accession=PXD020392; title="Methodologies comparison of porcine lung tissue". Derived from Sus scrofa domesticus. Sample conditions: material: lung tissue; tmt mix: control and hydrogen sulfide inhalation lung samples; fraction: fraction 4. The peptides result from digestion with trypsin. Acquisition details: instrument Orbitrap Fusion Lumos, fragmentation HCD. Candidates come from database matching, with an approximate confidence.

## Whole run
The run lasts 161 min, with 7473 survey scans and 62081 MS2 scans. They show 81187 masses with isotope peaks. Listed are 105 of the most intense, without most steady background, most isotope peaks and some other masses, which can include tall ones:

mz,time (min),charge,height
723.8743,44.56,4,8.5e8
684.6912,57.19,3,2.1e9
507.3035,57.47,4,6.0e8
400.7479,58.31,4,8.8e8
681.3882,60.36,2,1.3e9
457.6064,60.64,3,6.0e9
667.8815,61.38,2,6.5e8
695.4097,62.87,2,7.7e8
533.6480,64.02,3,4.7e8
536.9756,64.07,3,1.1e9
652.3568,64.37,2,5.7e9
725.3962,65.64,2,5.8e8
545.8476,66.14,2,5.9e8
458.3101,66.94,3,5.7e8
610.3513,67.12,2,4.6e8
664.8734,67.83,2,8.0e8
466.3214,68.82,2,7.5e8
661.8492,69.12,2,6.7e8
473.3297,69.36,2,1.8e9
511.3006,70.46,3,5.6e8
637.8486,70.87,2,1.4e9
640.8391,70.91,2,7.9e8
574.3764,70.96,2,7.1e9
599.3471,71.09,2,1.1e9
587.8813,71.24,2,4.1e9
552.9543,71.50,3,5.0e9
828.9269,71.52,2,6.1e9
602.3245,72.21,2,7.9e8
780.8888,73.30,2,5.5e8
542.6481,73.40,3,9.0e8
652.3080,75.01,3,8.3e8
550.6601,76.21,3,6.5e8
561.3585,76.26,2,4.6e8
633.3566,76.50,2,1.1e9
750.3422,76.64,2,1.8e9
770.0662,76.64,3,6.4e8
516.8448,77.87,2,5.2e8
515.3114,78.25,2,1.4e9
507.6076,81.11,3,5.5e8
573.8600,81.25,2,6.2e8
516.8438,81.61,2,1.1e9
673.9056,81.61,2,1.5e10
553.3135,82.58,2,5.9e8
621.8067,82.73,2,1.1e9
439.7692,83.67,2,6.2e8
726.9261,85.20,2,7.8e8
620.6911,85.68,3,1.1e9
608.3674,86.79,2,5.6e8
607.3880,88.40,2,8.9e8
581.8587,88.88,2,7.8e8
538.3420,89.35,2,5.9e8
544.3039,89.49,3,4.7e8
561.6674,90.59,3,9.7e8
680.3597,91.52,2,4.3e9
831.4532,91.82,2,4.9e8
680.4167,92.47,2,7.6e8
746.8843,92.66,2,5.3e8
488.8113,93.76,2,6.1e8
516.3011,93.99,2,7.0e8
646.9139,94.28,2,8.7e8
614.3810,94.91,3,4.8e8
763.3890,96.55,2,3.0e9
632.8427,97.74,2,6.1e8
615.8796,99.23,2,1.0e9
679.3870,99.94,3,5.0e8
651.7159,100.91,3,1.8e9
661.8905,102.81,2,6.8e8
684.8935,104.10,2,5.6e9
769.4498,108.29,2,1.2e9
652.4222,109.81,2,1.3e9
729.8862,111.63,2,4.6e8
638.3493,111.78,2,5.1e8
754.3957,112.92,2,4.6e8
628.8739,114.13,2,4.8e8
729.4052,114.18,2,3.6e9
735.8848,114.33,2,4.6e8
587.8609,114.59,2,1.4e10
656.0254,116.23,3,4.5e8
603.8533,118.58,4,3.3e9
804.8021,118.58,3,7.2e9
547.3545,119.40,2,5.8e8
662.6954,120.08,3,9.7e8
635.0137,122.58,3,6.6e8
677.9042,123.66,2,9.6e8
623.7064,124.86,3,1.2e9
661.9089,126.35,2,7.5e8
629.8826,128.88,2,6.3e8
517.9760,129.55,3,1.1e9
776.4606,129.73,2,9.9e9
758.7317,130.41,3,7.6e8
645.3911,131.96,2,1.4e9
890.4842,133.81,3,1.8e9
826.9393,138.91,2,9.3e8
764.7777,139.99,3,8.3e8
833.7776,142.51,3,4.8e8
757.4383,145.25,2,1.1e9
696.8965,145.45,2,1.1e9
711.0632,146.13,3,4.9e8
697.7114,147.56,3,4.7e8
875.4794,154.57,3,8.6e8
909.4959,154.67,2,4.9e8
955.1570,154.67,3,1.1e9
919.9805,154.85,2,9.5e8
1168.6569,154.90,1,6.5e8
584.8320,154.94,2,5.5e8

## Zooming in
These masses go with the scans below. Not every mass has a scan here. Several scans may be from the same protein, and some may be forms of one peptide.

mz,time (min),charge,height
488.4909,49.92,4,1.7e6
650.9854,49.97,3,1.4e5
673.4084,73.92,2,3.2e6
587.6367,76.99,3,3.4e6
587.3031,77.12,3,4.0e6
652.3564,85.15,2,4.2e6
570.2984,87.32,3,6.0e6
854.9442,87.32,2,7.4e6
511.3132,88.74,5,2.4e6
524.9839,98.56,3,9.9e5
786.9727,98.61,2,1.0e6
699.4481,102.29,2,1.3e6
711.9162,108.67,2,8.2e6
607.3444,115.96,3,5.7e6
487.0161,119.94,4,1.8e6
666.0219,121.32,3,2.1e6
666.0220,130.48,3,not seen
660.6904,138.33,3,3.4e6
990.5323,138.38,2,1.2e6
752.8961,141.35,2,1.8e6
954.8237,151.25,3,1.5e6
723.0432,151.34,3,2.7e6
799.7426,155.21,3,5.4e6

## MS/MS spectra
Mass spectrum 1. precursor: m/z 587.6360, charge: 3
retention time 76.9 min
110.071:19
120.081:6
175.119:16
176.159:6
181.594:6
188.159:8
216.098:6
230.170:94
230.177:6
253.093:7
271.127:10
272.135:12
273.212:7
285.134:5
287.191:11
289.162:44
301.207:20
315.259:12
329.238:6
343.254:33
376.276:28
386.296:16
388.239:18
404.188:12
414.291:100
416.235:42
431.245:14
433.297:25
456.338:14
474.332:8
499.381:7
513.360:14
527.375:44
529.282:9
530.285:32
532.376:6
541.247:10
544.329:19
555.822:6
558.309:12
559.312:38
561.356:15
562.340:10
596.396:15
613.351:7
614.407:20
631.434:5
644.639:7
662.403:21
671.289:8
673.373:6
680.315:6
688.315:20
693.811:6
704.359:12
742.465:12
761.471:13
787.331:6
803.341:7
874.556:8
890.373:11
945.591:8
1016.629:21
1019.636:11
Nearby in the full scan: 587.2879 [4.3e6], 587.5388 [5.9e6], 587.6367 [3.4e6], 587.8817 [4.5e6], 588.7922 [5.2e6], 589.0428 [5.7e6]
Possible identities:
1. [TMT6plex]-LAISQQSDFHDNR isolated at M+1 | very strong, 99%
Annotation: {"H immonium": 110.071, "F immonium": 120.081, "y1": 175.119, "int. SQ": 216.098, "tag ion": 230.170, "int. HD": 253.093, "y4++": 271.127, "y2-NH3": 272.135, "int. FH": 285.134, "y2": 289.162, "a1": 315.259, "b1": 343.254, "a2": 386.296, "y3": 404.188, "b2": 414.291, "a3": 499.381, "b3": 527.375, "y4": 541.247, "b4-H2O": 596.396, "b4": 614.407, "y5-NH3": 671.289, "y5": 688.315, "b5": 742.465, "y6": 803.341, "y7": 890.373}

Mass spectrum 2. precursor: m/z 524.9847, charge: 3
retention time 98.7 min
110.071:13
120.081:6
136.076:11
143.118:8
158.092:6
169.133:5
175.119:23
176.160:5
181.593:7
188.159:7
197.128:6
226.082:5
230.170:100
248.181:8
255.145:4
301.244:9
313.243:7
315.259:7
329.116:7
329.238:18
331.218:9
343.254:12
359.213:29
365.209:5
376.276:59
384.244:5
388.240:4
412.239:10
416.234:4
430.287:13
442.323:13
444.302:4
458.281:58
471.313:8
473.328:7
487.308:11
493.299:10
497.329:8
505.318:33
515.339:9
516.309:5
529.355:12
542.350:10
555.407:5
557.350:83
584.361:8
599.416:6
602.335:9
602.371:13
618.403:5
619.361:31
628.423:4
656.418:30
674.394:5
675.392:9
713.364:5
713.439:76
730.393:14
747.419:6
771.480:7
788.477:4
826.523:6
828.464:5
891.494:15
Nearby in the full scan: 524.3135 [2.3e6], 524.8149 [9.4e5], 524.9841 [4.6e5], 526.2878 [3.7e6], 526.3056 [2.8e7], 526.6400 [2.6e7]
Possible identities:
1. [TMT6plex]-EVVVGLQNEK[TMT6plex] | very strong, 99%
Annotation: {"tag ion": 230.170, "a1": 331.218, "b1": 359.213, "y4-H2O++": 365.209, "y1": 376.276, "a2": 430.287, "b2": 458.281, "y2-H2O": 487.308, "y2": 505.318, "a3": 529.355, "b3": 557.350, "y3-NH3": 602.335, "y3": 619.361, "a4": 628.423, "b4": 656.418, "b5": 713.439, "y4-NH3": 730.393, "y4": 747.419, "b6": 826.523}

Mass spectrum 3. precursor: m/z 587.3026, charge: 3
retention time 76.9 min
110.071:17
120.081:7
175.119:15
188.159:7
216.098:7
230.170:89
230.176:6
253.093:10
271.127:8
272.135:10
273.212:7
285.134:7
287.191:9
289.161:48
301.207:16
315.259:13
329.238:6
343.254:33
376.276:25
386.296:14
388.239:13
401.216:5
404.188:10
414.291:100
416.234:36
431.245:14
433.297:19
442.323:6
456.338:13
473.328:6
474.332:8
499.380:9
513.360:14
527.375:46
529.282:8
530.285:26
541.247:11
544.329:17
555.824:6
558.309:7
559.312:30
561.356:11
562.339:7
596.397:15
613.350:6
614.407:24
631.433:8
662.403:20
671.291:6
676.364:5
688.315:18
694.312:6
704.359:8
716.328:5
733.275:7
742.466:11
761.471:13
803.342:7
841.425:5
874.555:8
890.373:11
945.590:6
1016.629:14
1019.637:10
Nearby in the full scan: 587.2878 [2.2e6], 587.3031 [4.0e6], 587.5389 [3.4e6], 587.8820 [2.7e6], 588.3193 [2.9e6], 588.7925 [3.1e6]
Possible identities:
1. [TMT6plex]-LAISQQSDFHDNR | very strong, 99%
Annotation: {"H immonium": 110.071, "F immonium": 120.081, "y1": 175.119, "int. SQ": 216.098, "tag ion": 230.170, "int. HD": 253.093, "y4++": 271.127, "y2-NH3": 272.135, "int. FH": 285.134, "y2": 289.161, "a1": 315.259, "b1": 343.254, "a2": 386.296, "y3": 404.188, "b2": 414.291, "a3": 499.380, "b3": 527.375, "y4": 541.247, "b4-H2O": 596.397, "b4": 614.407, "y5-NH3": 671.291, "y5": 688.315, "b5": 742.466, "y6": 803.342, "y7": 890.373}
Likely also present: [TMT6plex]-ALVTGAGK[TMT6plex]/2 at m/z 587.88, with y1 376.276, y2 433.297, b3 513.360, y4 561.356, y5 662.403, y6 761.471, y7 874.555

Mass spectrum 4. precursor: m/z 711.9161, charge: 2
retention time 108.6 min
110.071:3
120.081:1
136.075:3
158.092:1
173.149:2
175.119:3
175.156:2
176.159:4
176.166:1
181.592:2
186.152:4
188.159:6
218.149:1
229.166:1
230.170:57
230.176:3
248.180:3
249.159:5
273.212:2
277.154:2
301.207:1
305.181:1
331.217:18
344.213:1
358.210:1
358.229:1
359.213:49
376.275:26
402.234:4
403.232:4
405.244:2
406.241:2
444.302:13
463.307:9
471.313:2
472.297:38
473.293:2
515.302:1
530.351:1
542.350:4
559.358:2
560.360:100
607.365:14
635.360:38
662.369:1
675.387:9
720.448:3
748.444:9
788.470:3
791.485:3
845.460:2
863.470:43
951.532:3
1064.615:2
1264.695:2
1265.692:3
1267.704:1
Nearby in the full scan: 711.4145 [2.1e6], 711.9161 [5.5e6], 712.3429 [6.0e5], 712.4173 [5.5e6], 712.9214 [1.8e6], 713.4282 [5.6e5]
Possible identities:
1. [TMT6plex]-ELYIDPSK[TMT6plex] | very strong, 99%
Annotation: {"Y immonium": 136.075, "tag ion": 230.170, "int. LY-CO": 249.159, "int. LY": 277.154, "a1": 331.217, "b1": 359.213, "y1": 376.275, "a2": 444.302, "y2": 463.307, "b2": 472.297, "y3-H2O": 542.350, "y3": 560.360, "a3": 607.365, "b3": 635.360, "y4": 675.387, "a4": 720.448, "b4": 748.444, "y5": 788.470, "b5-H2O": 845.460, "b5": 863.470, "y6": 951.532, "y7": 1064.615}

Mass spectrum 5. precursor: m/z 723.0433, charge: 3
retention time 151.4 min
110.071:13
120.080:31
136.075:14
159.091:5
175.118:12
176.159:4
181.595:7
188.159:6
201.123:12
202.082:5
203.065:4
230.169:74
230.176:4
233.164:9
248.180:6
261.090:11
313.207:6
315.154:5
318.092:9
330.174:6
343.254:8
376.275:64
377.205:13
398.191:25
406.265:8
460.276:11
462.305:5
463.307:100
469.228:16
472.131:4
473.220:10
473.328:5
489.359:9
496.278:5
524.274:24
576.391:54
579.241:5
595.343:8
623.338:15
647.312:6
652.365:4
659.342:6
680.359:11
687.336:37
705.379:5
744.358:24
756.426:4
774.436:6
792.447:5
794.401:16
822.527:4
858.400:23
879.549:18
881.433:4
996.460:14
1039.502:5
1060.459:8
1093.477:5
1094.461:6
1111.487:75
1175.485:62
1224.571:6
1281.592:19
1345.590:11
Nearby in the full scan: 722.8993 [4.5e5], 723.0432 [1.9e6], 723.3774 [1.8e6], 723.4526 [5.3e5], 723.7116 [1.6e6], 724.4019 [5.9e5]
Possible identities:
1. [TMT6plex]-M[Oxidation]FYGNSDDIGVFLSK[TMT6plex] | very strong, 99%
Annotation: {"F immonium": 120.080, "Y immonium": 136.075, "int. LS": 201.123, "int. NS": 202.082, "int. SD": 203.065, "tag ion": 230.169, "int. SDD": 318.092, "y1": 376.275, "b1": 377.205, "b2-CH4SO": 460.276, "y2": 463.307, "a2": 496.278, "b2": 524.274, "y3": 576.391, "b3-CH4SO": 623.338, "a3": 659.342, "b4-CH4SO": 680.359, "b3": 687.336, "b4": 744.358, "b5-CH4SO": 794.401, "y5": 822.527, "b5": 858.400, "y6": 879.549, "b6-CH4SO": 881.433, "b7-CH4SO": 996.460, "b7": 1060.459, "b8-CH4SO": 1111.487, "b8": 1175.485, "b9-CH4SO": 1224.571, "b10-CH4SO": 1281.592, "b10": 1345.590}

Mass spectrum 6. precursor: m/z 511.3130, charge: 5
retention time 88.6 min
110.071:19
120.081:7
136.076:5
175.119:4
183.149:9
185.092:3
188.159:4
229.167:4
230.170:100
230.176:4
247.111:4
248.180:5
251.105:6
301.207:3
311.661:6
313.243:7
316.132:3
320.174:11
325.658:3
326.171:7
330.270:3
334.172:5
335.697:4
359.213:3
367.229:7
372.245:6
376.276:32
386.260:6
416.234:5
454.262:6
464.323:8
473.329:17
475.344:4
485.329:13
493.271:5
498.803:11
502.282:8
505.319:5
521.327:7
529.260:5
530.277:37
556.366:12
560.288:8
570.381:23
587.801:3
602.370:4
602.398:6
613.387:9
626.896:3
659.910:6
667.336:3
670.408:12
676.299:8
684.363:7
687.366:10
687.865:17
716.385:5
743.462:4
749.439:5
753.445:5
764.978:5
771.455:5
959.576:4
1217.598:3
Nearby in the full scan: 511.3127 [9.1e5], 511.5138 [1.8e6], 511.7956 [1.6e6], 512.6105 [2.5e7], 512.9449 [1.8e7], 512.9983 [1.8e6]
Possible identities:
1. [TMT6plex]-EGNHK[TMT6plex]PIDYLK[TMT6plex]PPK[TMT6plex] | very strong, 99%
Annotation: {"H immonium": 110.071, "Y immonium": 136.076, "tag ion": 230.170, "b4-NH3++": 325.658, "int. PID": 326.171, "b4++": 334.172, "b1": 359.213, "y1": 376.276, "b2": 416.234, "y4++": 464.323, "y2": 473.329, "a3": 502.282, "b3": 530.277, "y3": 570.381, "y6++": 602.398, "y7++": 659.910, "b4": 667.336, "int. DYLK[TMT6plex]": 749.439, "y9++": 764.978, "int. PIDYLK[TMT6plex]": 959.576}

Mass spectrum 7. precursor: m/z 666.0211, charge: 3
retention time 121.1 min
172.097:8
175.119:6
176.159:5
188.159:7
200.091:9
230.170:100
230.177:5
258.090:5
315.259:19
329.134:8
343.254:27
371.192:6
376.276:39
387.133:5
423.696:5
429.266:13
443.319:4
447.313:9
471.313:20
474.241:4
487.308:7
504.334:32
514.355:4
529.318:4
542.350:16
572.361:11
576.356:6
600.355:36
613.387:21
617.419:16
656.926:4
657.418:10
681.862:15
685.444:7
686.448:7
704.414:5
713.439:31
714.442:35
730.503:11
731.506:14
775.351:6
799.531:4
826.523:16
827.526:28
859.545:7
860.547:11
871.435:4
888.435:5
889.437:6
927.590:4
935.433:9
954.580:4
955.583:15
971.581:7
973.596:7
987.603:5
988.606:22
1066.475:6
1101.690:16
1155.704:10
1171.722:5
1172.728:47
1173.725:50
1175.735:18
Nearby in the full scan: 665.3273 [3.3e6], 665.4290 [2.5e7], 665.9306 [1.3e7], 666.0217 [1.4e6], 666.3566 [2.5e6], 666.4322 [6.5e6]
Possible identities:
1. [TMT6plex]-DVM[Oxidation]EGSAMLIQEAK[TMT6plex] | strong, 85%
2. none of these | very weak, 15%
Annotation: {"tag ion": 230.170, "y1": 376.276, "y2": 447.313, "y3": 576.356, "y4": 704.414, "b7-CH4SO": 871.435, "b7": 935.433, "b8": 1066.475}

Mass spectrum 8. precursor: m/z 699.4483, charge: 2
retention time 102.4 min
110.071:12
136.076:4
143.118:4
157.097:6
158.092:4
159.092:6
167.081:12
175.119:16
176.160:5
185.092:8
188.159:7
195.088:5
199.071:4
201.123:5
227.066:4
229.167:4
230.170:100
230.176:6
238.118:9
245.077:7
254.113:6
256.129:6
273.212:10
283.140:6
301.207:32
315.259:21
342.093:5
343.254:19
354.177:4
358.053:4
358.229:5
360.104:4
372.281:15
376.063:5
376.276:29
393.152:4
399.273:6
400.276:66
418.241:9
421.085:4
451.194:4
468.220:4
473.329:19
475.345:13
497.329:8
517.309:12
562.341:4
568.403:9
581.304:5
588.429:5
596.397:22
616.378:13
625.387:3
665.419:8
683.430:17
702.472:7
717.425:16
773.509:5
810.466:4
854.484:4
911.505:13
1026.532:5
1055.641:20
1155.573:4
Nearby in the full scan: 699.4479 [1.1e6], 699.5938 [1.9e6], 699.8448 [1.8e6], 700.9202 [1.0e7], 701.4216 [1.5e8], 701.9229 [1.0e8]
Possible identities:
1. [TMT6plex]-LPGQANLVK[TMT6plex] | very strong, 98%
Annotation: {"tag ion": 230.170, "a1": 315.259, "b1": 343.254, "y1": 376.276, "y2": 475.345, "b3": 497.329, "y3": 588.429, "b4": 625.387, "y4": 702.472, "y5": 773.509, "b6": 810.466, "y8": 1055.641}
Likely also present: [TMT6plex]-AVPVSPSAVEDDEDEDGHTVVATAR/4 at m/z 699.59, with y1 175.119, b2 400.276, y4 418.241, y5 517.309, b4 596.397, y6 616.378, b5 683.430, y7 717.425, y8 854.484, y9 911.505, y10 1026.532, y11 1155.573

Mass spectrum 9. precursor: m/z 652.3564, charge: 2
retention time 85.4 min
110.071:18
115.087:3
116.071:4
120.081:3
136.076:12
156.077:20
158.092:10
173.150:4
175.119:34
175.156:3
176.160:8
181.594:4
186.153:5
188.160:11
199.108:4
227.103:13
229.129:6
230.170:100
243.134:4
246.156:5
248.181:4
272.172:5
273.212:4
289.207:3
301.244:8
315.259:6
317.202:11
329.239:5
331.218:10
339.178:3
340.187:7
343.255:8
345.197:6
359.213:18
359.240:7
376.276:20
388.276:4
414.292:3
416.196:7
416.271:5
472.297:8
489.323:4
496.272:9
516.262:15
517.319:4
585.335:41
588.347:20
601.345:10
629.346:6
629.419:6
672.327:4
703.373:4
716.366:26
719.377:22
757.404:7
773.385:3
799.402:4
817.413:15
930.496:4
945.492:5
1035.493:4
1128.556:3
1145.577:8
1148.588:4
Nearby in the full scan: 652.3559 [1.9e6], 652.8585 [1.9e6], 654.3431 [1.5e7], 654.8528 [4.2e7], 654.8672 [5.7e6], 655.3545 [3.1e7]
Possible identities:
1. [TMT6plex]-ELEDTLQAR | very strong, 99%
Annotation: {"y1-NH3": 158.092, "y1": 175.119, "y2-NH3": 229.129, "tag ion": 230.170, "y2": 246.156, "a1": 331.218, "b1": 359.213, "b2": 472.297, "y5": 588.347, "b3": 601.345, "y6": 703.373, "b4": 716.366, "b5-H2O": 799.402, "b5": 817.413, "b6": 930.496, "y8": 945.492}

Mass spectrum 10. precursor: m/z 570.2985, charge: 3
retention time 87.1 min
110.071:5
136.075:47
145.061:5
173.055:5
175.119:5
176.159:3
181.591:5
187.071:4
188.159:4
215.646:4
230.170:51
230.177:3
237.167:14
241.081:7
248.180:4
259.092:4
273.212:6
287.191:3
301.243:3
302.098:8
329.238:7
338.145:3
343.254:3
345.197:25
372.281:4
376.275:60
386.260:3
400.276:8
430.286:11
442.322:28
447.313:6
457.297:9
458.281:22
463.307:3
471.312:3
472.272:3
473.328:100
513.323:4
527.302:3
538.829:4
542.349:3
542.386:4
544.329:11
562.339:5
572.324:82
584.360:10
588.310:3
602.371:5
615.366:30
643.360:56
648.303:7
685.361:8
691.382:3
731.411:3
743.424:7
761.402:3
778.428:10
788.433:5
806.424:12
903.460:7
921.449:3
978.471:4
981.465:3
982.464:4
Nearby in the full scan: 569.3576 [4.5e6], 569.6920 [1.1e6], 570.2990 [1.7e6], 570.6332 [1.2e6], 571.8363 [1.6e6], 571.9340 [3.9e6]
Possible identities:
1. [TMT6plex]-DINAYN[Deamidated]GEEPK[TMT6plex] | very strong, 99%
Annotation: {"Y immonium": 136.075, "int. N[Deamidated]G-CO": 145.061, "int. N[Deamidated]G": 173.055, "int. GE": 187.071, "tag ion": 230.170, "y2++": 237.167, "int. EE-H2O": 241.081, "int. EE": 259.092, "int. N[Deamidated]GE": 302.098, "b1": 345.197, "y1": 376.275, "a2": 430.286, "b2": 458.281, "y2": 473.328, "a3": 544.329, "b3": 572.324, "y3-H2O": 584.360, "y3": 602.371, "a4": 615.366, "b4": 643.360, "y4": 731.411, "a5": 778.428, "y5": 788.433, "b5": 806.424, "y6": 903.460, "b6": 921.449, "b7": 978.471}

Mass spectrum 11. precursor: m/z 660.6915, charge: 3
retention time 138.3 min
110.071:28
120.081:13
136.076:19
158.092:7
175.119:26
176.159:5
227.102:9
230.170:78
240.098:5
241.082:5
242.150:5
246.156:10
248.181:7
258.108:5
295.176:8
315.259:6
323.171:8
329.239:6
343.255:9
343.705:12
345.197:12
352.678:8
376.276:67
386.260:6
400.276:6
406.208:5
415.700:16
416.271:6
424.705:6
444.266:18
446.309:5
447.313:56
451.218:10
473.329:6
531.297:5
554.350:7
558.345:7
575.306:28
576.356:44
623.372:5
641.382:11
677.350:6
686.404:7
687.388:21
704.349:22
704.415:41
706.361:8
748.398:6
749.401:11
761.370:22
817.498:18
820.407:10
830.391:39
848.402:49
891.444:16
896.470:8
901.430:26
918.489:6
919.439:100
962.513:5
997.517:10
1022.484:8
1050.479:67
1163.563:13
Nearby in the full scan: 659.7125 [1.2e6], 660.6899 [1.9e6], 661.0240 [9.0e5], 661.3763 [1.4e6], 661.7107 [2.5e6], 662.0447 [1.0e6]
Compared with scan 7, this peptide measures about 15.99 Da lighter. The peaks in common include scan 7's y1, y2, y3 and y4. Moved by the same mass: that scan's b7 to 919.439, b8 to 1050.479.
Possible identities:
1. [TMT6plex]-DVMEGSAMLIQEAK[TMT6plex] | very strong, 99%
Annotation: {"tag ion": 230.170, "int. QE-H2O": 240.098, "int. IQ": 242.150, "int. QE": 258.108, "y4-H2O++": 343.705, "b1": 345.197, "y1": 376.276, "a2": 416.271, "b2": 444.266, "y2": 447.313, "y3-H2O": 558.345, "b3": 575.306, "y3": 576.356, "y4-H2O": 686.404, "y4-NH3": 687.388, "b4": 704.349, "y4": 704.415, "b5": 761.370, "y5": 817.498, "a6": 820.407, "b6-H2O": 830.391, "b6": 848.402, "a7": 891.444, "b7-H2O": 901.430, "b7": 919.439, "a8": 1022.484, "b8": 1050.479, "b9": 1163.563}

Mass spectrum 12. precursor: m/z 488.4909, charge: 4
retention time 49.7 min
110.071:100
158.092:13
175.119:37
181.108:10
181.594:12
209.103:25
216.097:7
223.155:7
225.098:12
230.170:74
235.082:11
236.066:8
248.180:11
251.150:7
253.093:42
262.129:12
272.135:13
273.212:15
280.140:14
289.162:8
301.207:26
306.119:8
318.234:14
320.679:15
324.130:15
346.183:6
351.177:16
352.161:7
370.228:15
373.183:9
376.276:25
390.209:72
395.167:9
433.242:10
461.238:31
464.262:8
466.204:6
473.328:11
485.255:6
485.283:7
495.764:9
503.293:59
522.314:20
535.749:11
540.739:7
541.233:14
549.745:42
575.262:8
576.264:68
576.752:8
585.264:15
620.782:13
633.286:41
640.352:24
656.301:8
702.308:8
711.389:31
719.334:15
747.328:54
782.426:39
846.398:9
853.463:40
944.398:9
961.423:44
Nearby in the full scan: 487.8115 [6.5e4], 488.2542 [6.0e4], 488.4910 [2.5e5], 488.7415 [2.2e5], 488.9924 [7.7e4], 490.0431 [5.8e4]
Possible identities:
1. [TMT6plex]-AC[Carbamidomethyl]DGNVDHAAAHITNR | very strong, 99%
Annotation: {"H immonium": 110.071, "y1-NH3": 158.092, "y1": 175.119, "int. HA-CO": 181.108, "int. HA": 209.103, "int. TN": 216.097, "int. HI-CO": 223.155, "int. DH-CO": 225.098, "tag ion": 230.170, "int. HI": 251.150, "int. DH": 253.093, "y2-NH3": 272.135, "a1": 273.212, "int. HAA": 280.140, "y2": 289.162, "b1": 301.207, "y5++": 320.679, "int. DHA": 324.130, "int. HAAA": 351.177, "int. VDH": 352.161, "y3-NH3": 373.183, "y3": 390.209, "int. DHAA": 395.167, "a2": 433.242, "b2": 461.238, "int. NVDH": 466.204, "y4-H2O": 485.283, "y9++": 495.764, "y4": 503.293, "b8-H2O++": 540.739, "b8-NH3++": 541.233, "b8++": 549.745, "b3": 576.264, "b9-NH3++": 576.752, "b9++": 585.264, "b10++": 620.782, "b4": 633.286, "y5": 640.352, "b11++": 656.301, "y6": 711.389, "a5": 719.334, "b5": 747.328, "y7": 782.426, "b6": 846.398, "y8": 853.463, "b7-NH3": 944.398, "b7": 961.423}

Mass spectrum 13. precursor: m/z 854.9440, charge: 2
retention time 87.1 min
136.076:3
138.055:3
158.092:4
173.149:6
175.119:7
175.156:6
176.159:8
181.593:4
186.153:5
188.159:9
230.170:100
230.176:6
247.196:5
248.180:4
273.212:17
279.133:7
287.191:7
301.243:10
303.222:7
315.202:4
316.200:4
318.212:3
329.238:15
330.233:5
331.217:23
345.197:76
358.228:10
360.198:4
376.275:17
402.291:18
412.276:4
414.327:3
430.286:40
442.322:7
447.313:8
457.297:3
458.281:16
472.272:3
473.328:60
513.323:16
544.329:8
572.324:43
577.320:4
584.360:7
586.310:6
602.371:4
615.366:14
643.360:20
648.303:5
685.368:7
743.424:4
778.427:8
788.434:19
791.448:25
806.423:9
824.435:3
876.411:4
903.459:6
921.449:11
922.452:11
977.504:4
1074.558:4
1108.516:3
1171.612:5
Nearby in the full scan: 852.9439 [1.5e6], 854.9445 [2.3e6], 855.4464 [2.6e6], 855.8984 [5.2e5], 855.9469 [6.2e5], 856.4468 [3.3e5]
Same neutral mass as scan 10, in a different charge state and at about the same time. Recurring here: scan 10's b4, b5, b6, y1, y2, y3, y5 and y6.
Possible identities:
1. [TMT6plex]-DINAYN[Deamidated]GEEPK[TMT6plex] | very strong, 99%
Annotation: {"Y immonium": 136.076, "tag ion": 230.170, "b1": 345.197, "y1": 376.275, "a2": 430.286, "b2": 458.281, "y2": 473.328, "a3": 544.329, "b3": 572.324, "y3-H2O": 584.360, "y3": 602.371, "a4": 615.366, "b4": 643.360, "a5": 778.427, "y5": 788.434, "b5": 806.423, "y6": 903.459, "b6": 921.449, "b6 isotope": 922.452}

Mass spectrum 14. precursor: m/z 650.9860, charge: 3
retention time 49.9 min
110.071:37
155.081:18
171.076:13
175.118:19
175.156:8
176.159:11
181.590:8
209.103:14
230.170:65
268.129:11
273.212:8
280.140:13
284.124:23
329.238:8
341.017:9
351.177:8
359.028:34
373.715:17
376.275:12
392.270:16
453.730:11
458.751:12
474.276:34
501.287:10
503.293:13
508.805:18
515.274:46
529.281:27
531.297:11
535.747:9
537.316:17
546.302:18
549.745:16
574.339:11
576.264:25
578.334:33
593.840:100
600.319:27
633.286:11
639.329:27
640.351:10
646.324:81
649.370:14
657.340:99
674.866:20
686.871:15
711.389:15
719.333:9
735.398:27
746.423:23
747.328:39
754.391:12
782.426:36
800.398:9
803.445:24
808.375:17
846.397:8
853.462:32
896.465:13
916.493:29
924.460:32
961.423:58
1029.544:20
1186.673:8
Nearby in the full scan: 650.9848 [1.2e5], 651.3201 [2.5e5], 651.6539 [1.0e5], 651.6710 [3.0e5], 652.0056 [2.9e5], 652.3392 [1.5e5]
The same neutral mass as scan 12, at another charge and at about the same time. The peaks in common include that scan's b7, b8++, y1, y4, y5, y6, y7 and y8.
Possible identities:
1. [TMT6plex]-AC[Carbamidomethyl]DGNVDHAAAHITNR | very strong, 99%
Annotation: {"H immonium": 110.071, "y1": 175.118, "tag ion": 230.170, "a1": 273.212, "int. HAA": 280.140, "int. HAAA": 351.177, "y4": 503.293, "b8++": 549.745, "b3": 576.264, "b4": 633.286, "y5": 640.351, "y6": 711.389, "a5": 719.333, "b5": 747.328, "y7": 782.426, "b6": 846.397, "y8": 853.462, "b7": 961.423}

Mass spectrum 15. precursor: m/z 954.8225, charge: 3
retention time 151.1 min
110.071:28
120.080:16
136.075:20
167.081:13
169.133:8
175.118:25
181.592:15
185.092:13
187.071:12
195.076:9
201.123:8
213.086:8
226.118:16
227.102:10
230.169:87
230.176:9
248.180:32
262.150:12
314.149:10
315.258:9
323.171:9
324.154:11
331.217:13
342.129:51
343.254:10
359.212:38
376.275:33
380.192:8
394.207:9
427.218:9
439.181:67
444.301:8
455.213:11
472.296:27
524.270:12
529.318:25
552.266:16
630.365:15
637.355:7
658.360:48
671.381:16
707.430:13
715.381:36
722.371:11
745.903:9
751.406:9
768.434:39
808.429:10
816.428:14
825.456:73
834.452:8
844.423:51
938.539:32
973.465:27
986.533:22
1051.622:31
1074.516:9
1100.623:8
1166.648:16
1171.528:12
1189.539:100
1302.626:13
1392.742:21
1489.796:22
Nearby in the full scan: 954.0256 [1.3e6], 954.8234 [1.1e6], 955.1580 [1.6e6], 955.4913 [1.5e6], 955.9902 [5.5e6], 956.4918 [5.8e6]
Possible identities:
1. [TMT6plex]-ELGEGEETDLAPPEDLLGPPQALSR | very strong, 99%
Annotation: {"y1": 175.118, "int. GE": 187.071, "int. LS": 201.123, "int. PQ": 226.118, "int. PE": 227.102, "tag ion": 230.169, "y2": 262.150, "int. PPQ": 323.171, "int. PPE": 324.154, "a1": 331.217, "int. PED": 342.129, "b1": 359.212, "int. GPPQ": 380.192, "int. PPQA": 394.207, "int. PPED": 439.181, "a2": 444.301, "int. PEDL": 455.213, "b2": 472.296, "b3": 529.318, "int. PPEDL": 552.266, "a4": 630.365, "b4": 658.360, "y6": 671.381, "b5": 715.381, "y7-NH3": 751.406, "y7": 768.434, "y8-NH3": 808.429, "a6": 816.428, "y8": 825.456, "b6": 844.423, "y9": 938.539, "b7": 973.465, "y10": 1051.622, "b8": 1074.516, "y11": 1166.648, "b9-H2O": 1171.528, "b9": 1189.539, "b10": 1302.626, "y13": 1392.742, "y14": 1489.796}

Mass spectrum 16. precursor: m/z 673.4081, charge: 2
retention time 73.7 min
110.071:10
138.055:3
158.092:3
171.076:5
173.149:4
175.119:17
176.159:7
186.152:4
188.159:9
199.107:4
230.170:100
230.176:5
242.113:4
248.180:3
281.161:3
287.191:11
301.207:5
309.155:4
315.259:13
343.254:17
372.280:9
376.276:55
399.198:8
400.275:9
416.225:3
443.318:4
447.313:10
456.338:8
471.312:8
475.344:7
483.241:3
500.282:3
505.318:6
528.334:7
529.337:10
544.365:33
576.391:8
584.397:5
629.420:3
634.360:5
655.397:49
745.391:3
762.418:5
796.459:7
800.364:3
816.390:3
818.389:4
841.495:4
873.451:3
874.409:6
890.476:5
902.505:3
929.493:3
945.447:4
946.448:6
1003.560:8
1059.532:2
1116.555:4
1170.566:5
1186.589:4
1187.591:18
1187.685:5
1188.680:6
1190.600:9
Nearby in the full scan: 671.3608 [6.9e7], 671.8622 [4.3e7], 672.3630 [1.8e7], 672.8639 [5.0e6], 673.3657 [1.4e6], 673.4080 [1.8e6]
Possible identities:
1. [TMT6plex]-IIQQEEK[TMT6plex] | weak, 50%
2. [TMT6plex]-LLQQEEK[TMT6plex] | weak, 50%
Annotation (top candidate): {"tag ion": 230.170, "a1": 315.259, "b1": 343.254, "y1": 376.276, "b2": 456.338, "y2": 505.318, "b3": 584.397, "y3": 634.360, "y4-NH3": 745.391, "y4": 762.418, "b5": 841.495, "y5-NH3": 873.451, "y5": 890.476, "y6": 1003.560}

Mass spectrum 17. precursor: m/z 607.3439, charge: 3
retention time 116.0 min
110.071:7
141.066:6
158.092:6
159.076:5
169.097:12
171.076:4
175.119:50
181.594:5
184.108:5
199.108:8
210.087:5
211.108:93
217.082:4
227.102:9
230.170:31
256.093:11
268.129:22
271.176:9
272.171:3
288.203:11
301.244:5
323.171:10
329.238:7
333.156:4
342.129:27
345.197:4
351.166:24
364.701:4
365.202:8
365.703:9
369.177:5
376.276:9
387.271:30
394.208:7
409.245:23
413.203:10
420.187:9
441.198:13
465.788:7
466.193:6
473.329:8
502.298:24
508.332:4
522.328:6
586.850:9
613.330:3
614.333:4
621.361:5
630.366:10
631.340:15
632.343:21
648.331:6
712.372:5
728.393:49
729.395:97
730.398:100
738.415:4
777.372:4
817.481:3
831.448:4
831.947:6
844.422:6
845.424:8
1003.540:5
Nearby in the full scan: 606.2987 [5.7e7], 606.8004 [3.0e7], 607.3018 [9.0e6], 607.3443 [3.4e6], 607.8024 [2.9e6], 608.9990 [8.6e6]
Possible identities:
1. [TMT6plex]-DK[TMT6plex]DLIESLSADR | very strong, 99%
Annotation: {"y1-NH3": 158.092, "y1": 175.119, "tag ion": 230.170, "b1": 345.197, "b3++": 409.245, "b4++": 465.788, "b5++": 522.328, "b6++": 586.850, "b7-H2O++": 621.361, "b7++": 630.366, "y6": 648.331, "y11++": 738.415, "y7": 777.372, "b3": 817.481, "y9": 1003.540}

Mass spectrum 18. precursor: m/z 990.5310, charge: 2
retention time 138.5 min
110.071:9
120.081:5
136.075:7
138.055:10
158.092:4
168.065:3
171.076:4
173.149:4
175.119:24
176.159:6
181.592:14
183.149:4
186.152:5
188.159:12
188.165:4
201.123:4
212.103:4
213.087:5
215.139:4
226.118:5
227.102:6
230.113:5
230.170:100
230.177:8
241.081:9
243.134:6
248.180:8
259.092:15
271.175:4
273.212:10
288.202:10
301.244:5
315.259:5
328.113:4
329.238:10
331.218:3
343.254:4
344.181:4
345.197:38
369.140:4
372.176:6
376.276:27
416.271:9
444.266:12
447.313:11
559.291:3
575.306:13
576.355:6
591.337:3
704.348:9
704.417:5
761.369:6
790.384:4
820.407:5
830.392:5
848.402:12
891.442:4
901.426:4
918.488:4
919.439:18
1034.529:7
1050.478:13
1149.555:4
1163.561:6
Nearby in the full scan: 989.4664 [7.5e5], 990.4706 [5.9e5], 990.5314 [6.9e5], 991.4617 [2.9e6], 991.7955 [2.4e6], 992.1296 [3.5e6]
The same neutral mass as scan 11, in a different charge state and at about the same time. Shared peaks include that scan's b6, b7, b8, b9, y1, y2, y3 and y4.
Possible identities:
1. [TMT6plex]-DVMEGSAMLIQEAK[TMT6plex] | very strong, 99%
Annotation: {"tag ion": 230.170, "b1": 345.197, "y1": 376.276, "a2": 416.271, "b2": 444.266, "y2": 447.313, "b3": 575.306, "y3": 576.355, "b4": 704.348, "y4": 704.417, "b5": 761.369, "a6": 820.407, "b6-H2O": 830.392, "b6": 848.402, "a7": 891.442, "b7-H2O": 901.426, "b7": 919.439, "b8": 1050.478, "b9": 1163.561}

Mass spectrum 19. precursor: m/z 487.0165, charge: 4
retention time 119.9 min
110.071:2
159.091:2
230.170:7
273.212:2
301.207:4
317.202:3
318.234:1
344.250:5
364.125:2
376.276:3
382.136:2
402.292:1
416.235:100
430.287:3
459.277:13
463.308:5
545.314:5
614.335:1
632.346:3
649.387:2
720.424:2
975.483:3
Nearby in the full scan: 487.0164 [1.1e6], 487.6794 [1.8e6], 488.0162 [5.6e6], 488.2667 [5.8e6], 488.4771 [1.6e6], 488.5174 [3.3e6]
Possible identities:
1. [TMT6plex]-SIDSVEDHLAWSK[TMT6plex] | very strong, 99%
Annotation: {"H immonium": 110.071, "W immonium": 159.091, "tag ion": 230.170, "b1": 317.202, "int. EDH-H2O": 364.125, "y1": 376.276, "int. EDH": 382.136, "a2": 402.292, "b2": 430.287, "y2": 463.308, "b3": 545.314, "b4-H2O": 614.335, "b4": 632.346, "y3": 649.387, "y4": 720.424, "b7": 975.483}

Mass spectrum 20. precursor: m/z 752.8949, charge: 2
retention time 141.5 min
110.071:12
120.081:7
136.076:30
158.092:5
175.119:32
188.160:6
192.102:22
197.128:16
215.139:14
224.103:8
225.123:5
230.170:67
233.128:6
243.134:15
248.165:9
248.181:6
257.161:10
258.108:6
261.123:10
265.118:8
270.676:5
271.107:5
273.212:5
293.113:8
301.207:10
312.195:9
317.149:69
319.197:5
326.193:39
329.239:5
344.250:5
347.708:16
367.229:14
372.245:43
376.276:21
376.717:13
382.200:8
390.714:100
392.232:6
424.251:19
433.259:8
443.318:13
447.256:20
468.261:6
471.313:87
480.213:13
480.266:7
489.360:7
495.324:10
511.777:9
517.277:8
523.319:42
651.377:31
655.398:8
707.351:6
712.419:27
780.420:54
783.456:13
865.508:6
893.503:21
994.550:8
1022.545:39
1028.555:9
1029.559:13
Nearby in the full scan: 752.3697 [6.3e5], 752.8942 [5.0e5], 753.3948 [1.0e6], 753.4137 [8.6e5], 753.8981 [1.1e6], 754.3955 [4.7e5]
Possible identities: unidentified

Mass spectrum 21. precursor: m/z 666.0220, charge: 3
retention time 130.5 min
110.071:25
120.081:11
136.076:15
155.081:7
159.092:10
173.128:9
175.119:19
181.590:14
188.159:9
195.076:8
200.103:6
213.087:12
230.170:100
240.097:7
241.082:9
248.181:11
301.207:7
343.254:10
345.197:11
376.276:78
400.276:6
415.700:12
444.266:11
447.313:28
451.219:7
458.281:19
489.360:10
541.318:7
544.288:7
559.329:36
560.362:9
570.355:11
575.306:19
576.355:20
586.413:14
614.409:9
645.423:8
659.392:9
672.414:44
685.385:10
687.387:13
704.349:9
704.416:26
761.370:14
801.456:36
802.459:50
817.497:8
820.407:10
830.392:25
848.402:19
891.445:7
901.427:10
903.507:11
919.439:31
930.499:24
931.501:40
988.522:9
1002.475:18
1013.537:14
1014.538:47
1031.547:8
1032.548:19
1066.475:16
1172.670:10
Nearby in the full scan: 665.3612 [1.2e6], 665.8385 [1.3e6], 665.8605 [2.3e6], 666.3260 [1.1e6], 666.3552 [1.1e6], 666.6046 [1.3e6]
The same precursor as scan 7, but 9 min later. A modification may sit on another residue here, which would move the fragments between the two sites. The peaks in common include that scan's b8, y1, y2, y3 and y4.
Possible identities:
1. [TMT6plex]-DVMEGSAM[Oxidation]LIQEAK[TMT6plex] | very strong, 99%
Annotation: {"tag ion": 230.170, "b1": 345.197, "y1": 376.276, "b2": 444.266, "y2": 447.313, "y3-NH3": 559.329, "b3": 575.306, "y3": 576.355, "y4-NH3": 687.387, "b4": 704.349, "y4": 704.416, "b5": 761.370, "y5": 817.497, "a6": 820.407, "b6-H2O": 830.392, "b6": 848.402, "a7": 891.445, "b7-H2O": 901.427, "b7": 919.439, "b8-CH4SO": 1002.475, "b8": 1066.475}

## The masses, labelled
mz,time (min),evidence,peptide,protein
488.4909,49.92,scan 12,[TMT6plex]-AC[Carbamidomethyl]DGNVDHAAAHITNR,NUB1
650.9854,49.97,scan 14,[TMT6plex]-AC[Carbamidomethyl]DGNVDHAAAHITNR,NUB1
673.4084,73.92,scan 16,[TMT6plex]-IIQQEEK[TMT6plex] (I or L uncertain),RB1CC1
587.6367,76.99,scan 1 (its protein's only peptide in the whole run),[TMT6plex]-LAISQQSDFHDNR isolated at M+1,CSF1R (rests on one peptide)
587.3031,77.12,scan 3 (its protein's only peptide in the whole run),[TMT6plex]-LAISQQSDFHDNR,CSF1R (rests on one peptide)
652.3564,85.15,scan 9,[TMT6plex]-ELEDTLQAR,RB1CC1
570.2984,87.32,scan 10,[TMT6plex]-DINAYN[Deamidated]GEEPK[TMT6plex],PRDX6
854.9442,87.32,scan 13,[TMT6plex]-DINAYN[Deamidated]GEEPK[TMT6plex],PRDX6
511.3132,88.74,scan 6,[TMT6plex]-EGNHK[TMT6plex]PIDYLK[TMT6plex]PPK[TMT6plex],ARG1
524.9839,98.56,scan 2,[TMT6plex]-EVVVGLQNEK[TMT6plex],RB1CC1
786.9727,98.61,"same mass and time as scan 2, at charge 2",[TMT6plex]-EVVVGLQNEK[TMT6plex],RB1CC1
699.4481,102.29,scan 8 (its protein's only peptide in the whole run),[TMT6plex]-LPGQANLVK[TMT6plex],ARHGAP24 (rests on one peptide)
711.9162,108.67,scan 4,[TMT6plex]-ELYIDPSK[TMT6plex],NUB1
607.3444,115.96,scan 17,[TMT6plex]-DK[TMT6plex]DLIESLSADR,RB1CC1
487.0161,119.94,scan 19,[TMT6plex]-SIDSVEDHLAWSK[TMT6plex],PRDX6
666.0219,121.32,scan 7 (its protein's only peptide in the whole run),[TMT6plex]-DVM[Oxidation]EGSAMLIQEAK[TMT6plex],TLN2 (rests on one peptide)
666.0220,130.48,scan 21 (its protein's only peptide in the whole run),[TMT6plex]-DVMEGSAM[Oxidation]LIQEAK[TMT6plex],TLN2 (rests on one peptide)
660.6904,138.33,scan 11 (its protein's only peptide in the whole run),[TMT6plex]-DVMEGSAMLIQEAK[TMT6plex],TLN2 (rests on one peptide)
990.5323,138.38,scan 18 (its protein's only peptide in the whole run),[TMT6plex]-DVMEGSAMLIQEAK[TMT6plex],TLN2 (rests on one peptide)
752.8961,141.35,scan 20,not assigned,-
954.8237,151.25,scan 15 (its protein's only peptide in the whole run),[TMT6plex]-ELGEGEETDLAPPEDLLGPPQALSR,RETREG2 (rests on one peptide)
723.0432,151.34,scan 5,[TMT6plex]-M[Oxidation]FYGNSDDIGVFLSK[TMT6plex],RBPJ
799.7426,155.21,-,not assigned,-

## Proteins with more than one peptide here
- Scans 2, 9, 16 and 17: 4 peptides of RB1-inducible coiled-coil protein 1 (RB1CC1, A0A286ZKU3). These scans cover residues 920-929, 989-997, 1197-1203 and 1365-1376 of its 1608 residues.
- Scans 4, 12 and 14: 2 peptides of NEDD8 ultimate buster 1 (NUB1, A0A0B8RTF0). These scans cover residues 371-378 and 398-413 of its 615 residues.
- Scans 10, 13 and 19: 2 peptides of Peroxiredoxin-6 (PRDX6, Q9TSX9). These scans cover residues 72-95 of its 224 residues.